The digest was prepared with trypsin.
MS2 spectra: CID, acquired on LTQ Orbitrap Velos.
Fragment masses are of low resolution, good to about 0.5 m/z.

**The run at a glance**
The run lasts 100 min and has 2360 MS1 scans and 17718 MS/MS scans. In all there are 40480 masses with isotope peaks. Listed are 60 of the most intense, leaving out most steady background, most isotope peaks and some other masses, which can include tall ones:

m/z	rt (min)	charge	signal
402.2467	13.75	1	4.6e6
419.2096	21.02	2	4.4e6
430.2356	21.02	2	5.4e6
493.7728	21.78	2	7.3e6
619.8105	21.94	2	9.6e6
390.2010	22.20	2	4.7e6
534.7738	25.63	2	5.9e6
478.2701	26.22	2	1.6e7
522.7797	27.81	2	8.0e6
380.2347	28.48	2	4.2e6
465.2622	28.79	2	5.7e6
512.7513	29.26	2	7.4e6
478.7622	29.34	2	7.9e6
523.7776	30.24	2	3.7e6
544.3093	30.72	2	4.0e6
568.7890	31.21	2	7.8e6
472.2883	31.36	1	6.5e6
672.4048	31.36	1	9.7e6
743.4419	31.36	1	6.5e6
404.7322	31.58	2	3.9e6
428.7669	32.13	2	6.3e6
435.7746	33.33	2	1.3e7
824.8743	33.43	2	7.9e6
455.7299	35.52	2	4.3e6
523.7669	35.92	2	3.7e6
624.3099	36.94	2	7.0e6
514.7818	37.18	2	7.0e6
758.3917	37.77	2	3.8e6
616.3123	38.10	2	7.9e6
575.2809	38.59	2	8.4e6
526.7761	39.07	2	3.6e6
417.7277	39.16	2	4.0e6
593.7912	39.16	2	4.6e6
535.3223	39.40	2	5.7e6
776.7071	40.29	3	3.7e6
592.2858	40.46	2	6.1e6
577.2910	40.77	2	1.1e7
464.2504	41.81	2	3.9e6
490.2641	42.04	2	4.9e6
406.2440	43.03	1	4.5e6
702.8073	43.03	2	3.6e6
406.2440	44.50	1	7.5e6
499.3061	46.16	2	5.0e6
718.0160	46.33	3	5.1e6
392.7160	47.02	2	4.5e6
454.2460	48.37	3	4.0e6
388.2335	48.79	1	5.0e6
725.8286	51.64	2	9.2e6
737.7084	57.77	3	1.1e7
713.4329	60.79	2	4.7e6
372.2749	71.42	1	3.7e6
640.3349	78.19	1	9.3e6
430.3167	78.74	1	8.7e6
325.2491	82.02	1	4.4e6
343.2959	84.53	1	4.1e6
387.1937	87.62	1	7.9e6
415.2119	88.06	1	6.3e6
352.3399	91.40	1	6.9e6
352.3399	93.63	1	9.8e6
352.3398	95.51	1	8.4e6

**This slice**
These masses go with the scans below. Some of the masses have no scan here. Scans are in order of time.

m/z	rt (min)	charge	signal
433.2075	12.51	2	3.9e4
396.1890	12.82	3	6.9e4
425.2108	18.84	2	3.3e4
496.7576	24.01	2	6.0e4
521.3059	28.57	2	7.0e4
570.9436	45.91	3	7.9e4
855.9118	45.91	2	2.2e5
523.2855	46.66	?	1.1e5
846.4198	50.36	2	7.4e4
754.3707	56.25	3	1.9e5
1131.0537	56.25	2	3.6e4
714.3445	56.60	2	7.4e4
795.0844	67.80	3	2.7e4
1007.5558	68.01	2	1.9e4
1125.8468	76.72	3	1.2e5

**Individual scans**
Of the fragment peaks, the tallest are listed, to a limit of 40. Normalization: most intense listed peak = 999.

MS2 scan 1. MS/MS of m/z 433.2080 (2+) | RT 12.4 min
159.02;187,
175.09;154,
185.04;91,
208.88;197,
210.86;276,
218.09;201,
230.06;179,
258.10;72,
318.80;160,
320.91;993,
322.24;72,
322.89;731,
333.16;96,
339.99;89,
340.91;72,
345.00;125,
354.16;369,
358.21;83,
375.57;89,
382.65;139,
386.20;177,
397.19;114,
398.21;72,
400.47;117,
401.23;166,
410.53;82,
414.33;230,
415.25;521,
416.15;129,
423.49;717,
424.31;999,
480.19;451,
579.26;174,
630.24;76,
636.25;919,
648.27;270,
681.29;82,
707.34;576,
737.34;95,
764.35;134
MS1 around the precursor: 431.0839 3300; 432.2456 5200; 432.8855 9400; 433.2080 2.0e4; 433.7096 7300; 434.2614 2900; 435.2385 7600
Putative peptide: TGAGVM[Oxidation]DAK, 99%
Peak assignments:
  218.09 y2
  333.16 y3
  480.19 y4
  579.26 y5
  636.25 y6
  318.80 y6^2
  707.34 y7
  354.16 y7^2
  764.35 y8
  382.65 y8^2
  159.02 b2
  230.06 b3
  386.20 b5
  648.27 b7
  630.24 b7-H2O
  358.21 a5
  424.31 precursor-H2O^2

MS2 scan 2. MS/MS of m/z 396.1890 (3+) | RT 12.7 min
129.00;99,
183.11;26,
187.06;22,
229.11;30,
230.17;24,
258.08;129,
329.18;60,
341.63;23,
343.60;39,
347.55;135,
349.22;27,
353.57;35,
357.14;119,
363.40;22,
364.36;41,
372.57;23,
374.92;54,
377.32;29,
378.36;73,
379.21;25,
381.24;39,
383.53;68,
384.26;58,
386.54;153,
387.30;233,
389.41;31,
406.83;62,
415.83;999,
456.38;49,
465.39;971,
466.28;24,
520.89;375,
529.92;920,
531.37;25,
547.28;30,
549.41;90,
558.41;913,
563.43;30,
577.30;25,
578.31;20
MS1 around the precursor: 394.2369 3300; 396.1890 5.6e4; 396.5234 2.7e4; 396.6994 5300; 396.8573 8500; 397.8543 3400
Putative peptide: AGEVGSSAM[Oxidation]PHK, 99%
Peak assignments:
  381.24 y3
  343.60 y6^2
  387.30 y7^2
  415.83 y8^2
  465.39 y9^2
  529.92 y10^2
  558.41 y11^2
  129.00 b2
  258.08 b3
  357.14 b4
  520.89 b11^2
  549.41 y11-H2O^2

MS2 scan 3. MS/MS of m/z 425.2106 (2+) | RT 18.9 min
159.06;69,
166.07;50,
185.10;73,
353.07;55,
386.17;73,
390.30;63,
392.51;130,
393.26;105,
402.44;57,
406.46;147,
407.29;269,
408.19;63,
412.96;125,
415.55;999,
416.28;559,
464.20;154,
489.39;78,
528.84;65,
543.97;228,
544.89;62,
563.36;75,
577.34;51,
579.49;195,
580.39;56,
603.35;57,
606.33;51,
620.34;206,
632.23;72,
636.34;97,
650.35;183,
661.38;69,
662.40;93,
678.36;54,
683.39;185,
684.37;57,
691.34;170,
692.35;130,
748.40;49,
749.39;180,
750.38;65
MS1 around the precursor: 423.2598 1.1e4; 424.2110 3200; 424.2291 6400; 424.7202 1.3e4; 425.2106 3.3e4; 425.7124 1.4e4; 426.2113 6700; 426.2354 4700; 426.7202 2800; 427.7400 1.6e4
Against scan 1, the neutral mass is about 15.99 Da lighter. Recurring here: scan 1's b2 and b5. Shifted by that mass: scan 1's b7 to 632.23, y4 to 464.20, y5 to 563.36, y6 to 620.34, y7 to 691.34.
Putative peptide: TGAGVMDAK, 99%
Peak assignments:
  464.20 y4
  563.36 y5
  620.34 y6
  691.34 y7
  748.40 y8
  159.06 b2
  386.17 b5
  632.23 b7
  603.35 y6-NH3
  416.28 precursor-H2O^2

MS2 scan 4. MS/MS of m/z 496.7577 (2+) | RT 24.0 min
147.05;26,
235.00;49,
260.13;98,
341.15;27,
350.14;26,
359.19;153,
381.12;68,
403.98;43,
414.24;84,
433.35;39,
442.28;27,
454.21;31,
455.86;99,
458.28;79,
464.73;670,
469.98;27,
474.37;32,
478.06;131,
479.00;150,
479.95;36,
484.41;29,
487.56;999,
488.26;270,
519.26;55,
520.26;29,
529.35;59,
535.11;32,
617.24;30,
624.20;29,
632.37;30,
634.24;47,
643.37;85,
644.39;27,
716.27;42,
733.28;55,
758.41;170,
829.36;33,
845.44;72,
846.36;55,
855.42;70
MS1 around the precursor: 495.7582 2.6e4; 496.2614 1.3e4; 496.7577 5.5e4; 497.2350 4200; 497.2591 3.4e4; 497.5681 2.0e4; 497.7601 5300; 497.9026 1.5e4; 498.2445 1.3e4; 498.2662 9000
Putative peptide: M[Oxidation]SDNAVVLK, 99%
Peak assignments:
  147.05 y1
  260.13 y2
  359.19 y3
  458.28 y4
  529.35 y5
  643.37 y6
  758.41 y7
  845.44 y8
  235.00 b2
  350.14 b3
  535.11 b5
  634.24 b6
  733.28 b7
  846.36 b8
  341.15 y3-H2O
  414.24 y8-H2O^2
  617.24 b6-NH3
  716.27 b7-NH3
  829.36 b8-NH3
  487.56 precursor-H2O^2
  644.39 y6 M+1

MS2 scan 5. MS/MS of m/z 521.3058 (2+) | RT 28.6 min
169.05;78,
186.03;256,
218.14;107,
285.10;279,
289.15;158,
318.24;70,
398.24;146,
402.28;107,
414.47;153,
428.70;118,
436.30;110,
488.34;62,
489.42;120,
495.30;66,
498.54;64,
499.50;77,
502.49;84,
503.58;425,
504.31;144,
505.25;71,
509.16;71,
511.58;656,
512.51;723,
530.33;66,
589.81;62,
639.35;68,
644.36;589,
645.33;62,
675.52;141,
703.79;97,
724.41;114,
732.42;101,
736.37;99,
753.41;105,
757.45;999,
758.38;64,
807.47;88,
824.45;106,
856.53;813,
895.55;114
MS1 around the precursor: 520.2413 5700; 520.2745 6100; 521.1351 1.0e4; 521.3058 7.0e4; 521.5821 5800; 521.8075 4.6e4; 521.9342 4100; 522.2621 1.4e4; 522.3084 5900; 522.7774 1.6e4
Putative peptide: GQVLNQIAAK, 99%
Peak assignments:
  218.14 y2
  289.15 y3
  402.28 y4
  530.33 y5
  644.36 y6
  757.45 y7
  856.53 y8
  428.70 y8^2
  186.03 b2
  285.10 b3
  398.24 b4
  753.41 b7
  824.45 b8
  895.55 b9
  169.05 b2-NH3
  495.30 b5-NH3
  736.37 b7-NH3
  807.47 b8-NH3
  512.51 precursor-H2O^2
  645.33 y6 M+1
  758.38 y7 M+1

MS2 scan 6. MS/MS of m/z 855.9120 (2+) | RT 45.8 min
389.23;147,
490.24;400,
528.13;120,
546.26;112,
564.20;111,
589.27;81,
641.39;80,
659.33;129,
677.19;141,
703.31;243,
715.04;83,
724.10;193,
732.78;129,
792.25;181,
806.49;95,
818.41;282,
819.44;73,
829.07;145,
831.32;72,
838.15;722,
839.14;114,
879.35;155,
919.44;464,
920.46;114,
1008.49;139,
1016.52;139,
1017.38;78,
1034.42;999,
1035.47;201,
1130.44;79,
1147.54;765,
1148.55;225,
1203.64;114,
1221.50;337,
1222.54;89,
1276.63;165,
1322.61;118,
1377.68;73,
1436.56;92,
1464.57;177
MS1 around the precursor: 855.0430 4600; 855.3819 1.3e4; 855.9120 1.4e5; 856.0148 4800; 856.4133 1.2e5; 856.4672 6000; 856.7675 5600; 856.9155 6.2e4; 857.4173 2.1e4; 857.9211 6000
Putative peptide: VFSTELDTDNVTNQK, 99%
Peak assignments:
  389.23 y3
  490.24 y4
  589.27 y5
  703.31 y6
  818.41 y7
  919.44 y8
  1034.42 y9
  1147.54 y10
  1276.63 y11
  1377.68 y12
  1464.57 y13
  732.78 y13^2
  806.49 y14^2
  564.20 b5
  677.19 b6
  792.25 b7
  1008.49 b9
  1221.50 b11
  1322.61 b12
  1436.56 b13
  1016.52 y9-H2O
  1130.44 y10-NH3
  546.26 b5-H2O
  659.33 b6-H2O
  819.44 y7 M+1
  920.46 y8 M+1
  1035.47 y9 M+1
  1148.55 y10 M+1
  1222.54 b11 M+1

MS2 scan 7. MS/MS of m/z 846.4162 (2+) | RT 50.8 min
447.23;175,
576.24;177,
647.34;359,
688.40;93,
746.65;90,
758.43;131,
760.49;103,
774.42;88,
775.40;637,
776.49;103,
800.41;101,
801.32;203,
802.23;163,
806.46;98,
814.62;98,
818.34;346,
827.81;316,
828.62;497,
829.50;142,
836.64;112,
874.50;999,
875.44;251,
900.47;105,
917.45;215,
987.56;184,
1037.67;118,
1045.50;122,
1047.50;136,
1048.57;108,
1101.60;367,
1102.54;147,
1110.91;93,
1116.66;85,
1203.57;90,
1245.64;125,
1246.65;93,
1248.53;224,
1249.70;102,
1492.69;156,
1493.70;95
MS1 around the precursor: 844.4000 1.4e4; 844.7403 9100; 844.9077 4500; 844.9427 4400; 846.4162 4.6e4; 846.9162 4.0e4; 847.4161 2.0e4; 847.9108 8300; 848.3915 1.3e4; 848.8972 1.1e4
Putative peptide: AQDEFNIVQAESNVK, 99%
Peak assignments:
  447.23 y4
  576.24 y5
  647.34 y6
  775.40 y7
  874.50 y8
  987.56 y9
  1101.60 y10
  1248.53 y11
  1492.69 y13
  818.34 b7
  917.45 b8
  1045.50 b9
  1116.66 b10
  1245.64 b11
  758.43 y7-NH3
  688.40 b6-NH3
  800.41 b7-H2O
  801.32 b7-NH3
  900.47 b8-NH3
  776.49 y7 M+1
  875.44 y8 M+1
  1102.54 y10 M+1
  1246.65 b11 M+1
  1249.70 y11 M+1
  1493.70 y13 M+1

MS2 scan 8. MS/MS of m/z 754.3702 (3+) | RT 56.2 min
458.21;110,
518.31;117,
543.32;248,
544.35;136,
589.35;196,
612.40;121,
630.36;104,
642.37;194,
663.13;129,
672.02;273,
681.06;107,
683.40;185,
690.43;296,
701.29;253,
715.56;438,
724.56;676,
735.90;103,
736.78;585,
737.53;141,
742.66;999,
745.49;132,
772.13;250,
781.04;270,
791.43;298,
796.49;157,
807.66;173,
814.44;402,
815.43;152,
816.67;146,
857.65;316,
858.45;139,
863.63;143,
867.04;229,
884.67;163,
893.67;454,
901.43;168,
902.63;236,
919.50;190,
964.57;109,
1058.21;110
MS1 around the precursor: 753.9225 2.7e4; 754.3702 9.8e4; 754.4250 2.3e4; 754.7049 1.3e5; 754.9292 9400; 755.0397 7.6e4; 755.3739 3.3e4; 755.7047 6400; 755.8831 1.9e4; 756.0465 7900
Putative peptide: AATDVATAISNAANAQTTADGAQK, 90%
Peak assignments:
  518.31 y5
  589.35 y6
  690.43 y7
  791.43 y8
  919.50 y9
  681.06 y14^2
  724.56 y15^2
  781.04 y16^2
  867.04 y18^2
  902.63 y19^2
  458.21 b5
  630.36 b7
  701.29 b8
  814.44 b9
  735.90 b16^2
  1058.21 b23^2
  715.56 y15-H2O^2
  893.67 y19-H2O^2
  683.40 b8-H2O
  796.49 b9-H2O
  863.63 b19-H2O^2
  672.02 b15^2 or y14-H2O^2
  901.43 b10 or y9-H2O
  815.43 b9 M+1

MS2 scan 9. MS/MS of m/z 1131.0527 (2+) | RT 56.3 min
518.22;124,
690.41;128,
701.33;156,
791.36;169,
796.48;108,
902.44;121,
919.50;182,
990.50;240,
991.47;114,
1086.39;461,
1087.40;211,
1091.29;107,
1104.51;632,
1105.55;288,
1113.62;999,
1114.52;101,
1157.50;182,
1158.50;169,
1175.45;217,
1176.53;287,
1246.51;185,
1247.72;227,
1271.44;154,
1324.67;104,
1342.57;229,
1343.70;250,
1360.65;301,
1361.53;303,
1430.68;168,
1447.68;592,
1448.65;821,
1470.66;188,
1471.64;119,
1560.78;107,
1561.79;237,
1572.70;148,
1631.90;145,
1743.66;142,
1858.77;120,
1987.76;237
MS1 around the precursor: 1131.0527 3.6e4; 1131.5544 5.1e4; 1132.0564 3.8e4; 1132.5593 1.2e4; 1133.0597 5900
Same neutral mass as scan 8, in a different charge state and at about the same time. Recurring here: scan 8's b8, y5, y7, y8 and y9.
Putative peptide: AATDVATAISNAANAQTTADGAQK, 99%
Peak assignments:
  518.22 y5
  690.41 y7
  791.36 y8
  919.50 y9
  990.50 y10
  1104.51 y11
  1175.45 y12
  1246.51 y13
  1360.65 y14
  1447.68 y15
  1560.78 y16
  1631.90 y17
  701.33 b8
  1271.44 b14
  1470.66 b16
  1858.77 b20
  1430.68 y15-NH3
  796.48 b9-H2O
  1324.67 b15-H2O
  902.44 y9-NH3 or y19^2
  1157.50 b13 or y12-H2O
  1342.57 b15 or y14-H2O
  991.47 y10 M+1
  1105.55 y11 M+1
  1361.53 y14 M+1
  1471.64 b16 M+1

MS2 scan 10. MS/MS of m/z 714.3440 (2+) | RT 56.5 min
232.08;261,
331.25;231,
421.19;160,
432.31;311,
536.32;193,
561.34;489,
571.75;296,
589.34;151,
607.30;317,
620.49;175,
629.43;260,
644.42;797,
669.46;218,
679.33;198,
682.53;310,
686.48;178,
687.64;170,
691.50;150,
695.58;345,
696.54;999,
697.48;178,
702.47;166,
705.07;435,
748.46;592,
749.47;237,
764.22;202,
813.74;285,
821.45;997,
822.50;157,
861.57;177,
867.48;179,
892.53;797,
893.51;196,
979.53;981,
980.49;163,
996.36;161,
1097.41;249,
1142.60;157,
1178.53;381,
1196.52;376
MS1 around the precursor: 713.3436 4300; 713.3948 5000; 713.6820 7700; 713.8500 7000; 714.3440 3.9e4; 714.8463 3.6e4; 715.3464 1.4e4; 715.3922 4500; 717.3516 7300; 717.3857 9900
Putative peptide: GLDYSALM[Oxidation]ETVGR, 99%
Peak assignments:
  232.08 y2
  331.25 y3
  432.31 y4
  561.34 y5
  821.45 y7
  892.53 y8
  979.53 y9
  1142.60 y10
  571.75 y10^2
  629.43 y11^2
  536.32 b5
  607.30 b6
  867.48 b8
  996.36 b9
  1097.41 b10
  1196.52 b11
  620.49 y11-H2O^2
  589.34 b6-H2O
  702.47 b7-H2O
  1178.53 b11-H2O
  421.19 a4
  705.07 precursor-H2O^2
  822.50 y7 M+1
  893.51 y8 M+1
  980.49 y9 M+1

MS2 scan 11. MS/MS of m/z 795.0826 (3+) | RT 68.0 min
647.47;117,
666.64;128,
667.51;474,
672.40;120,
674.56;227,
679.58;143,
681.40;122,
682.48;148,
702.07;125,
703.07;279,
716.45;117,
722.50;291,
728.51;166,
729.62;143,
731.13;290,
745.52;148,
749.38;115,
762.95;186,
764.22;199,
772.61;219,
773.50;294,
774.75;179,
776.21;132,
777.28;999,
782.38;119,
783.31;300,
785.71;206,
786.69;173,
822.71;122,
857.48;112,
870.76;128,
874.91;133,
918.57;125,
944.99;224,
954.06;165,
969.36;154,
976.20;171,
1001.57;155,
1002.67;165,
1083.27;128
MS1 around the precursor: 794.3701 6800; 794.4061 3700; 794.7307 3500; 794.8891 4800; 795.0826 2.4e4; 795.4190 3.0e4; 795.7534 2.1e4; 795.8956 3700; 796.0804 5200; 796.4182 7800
Putative peptide: no confident match

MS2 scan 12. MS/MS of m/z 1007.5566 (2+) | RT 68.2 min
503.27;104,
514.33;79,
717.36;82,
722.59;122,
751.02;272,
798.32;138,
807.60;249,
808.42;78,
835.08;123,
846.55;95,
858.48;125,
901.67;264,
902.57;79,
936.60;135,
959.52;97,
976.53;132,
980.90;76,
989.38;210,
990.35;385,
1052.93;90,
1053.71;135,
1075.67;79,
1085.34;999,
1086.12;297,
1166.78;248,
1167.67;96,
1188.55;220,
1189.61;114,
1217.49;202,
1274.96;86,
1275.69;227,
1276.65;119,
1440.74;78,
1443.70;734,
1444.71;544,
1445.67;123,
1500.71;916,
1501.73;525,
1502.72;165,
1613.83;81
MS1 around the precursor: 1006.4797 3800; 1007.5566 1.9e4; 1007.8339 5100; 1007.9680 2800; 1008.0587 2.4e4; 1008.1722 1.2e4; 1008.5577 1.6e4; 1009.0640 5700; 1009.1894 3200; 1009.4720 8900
Putative peptide: IVSTLGPASNDIETITALAK, 99%
Peak assignments:
  503.27 y5
  717.36 y7
  846.55 y8
  959.52 y9
  1188.55 y11
  1275.69 y12
  1443.70 y14
  722.59 y14^2
  1500.71 y15
  751.02 y15^2
  1613.83 y16
  807.60 y16^2
  901.67 y18^2
  514.33 b5
  798.32 a9
  1189.61 y11 M+1
  1276.65 y12 M+1
  1444.71 y14 M+1
  1501.73 y15 M+1

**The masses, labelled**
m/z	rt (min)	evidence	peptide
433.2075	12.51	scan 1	TGAGVM[Oxidation]DAK
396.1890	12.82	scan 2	AGEVGSSAM[Oxidation]PHK
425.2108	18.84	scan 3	TGAGVMDAK
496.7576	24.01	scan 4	M[Oxidation]SDNAVVLK
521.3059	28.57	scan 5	GQVLNQIAAK
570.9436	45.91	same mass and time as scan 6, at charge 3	VFSTELDTDNVTNQK
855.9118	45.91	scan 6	VFSTELDTDNVTNQK
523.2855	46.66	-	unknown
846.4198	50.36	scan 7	AQDEFNIVQAESNVK
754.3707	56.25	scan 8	AATDVATAISNAANAQTTADGAQK
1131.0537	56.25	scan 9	AATDVATAISNAANAQTTADGAQK
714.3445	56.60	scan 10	GLDYSALM[Oxidation]ETVGR
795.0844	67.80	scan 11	unknown
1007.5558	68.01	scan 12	IVSTLGPASNDIETITALAK
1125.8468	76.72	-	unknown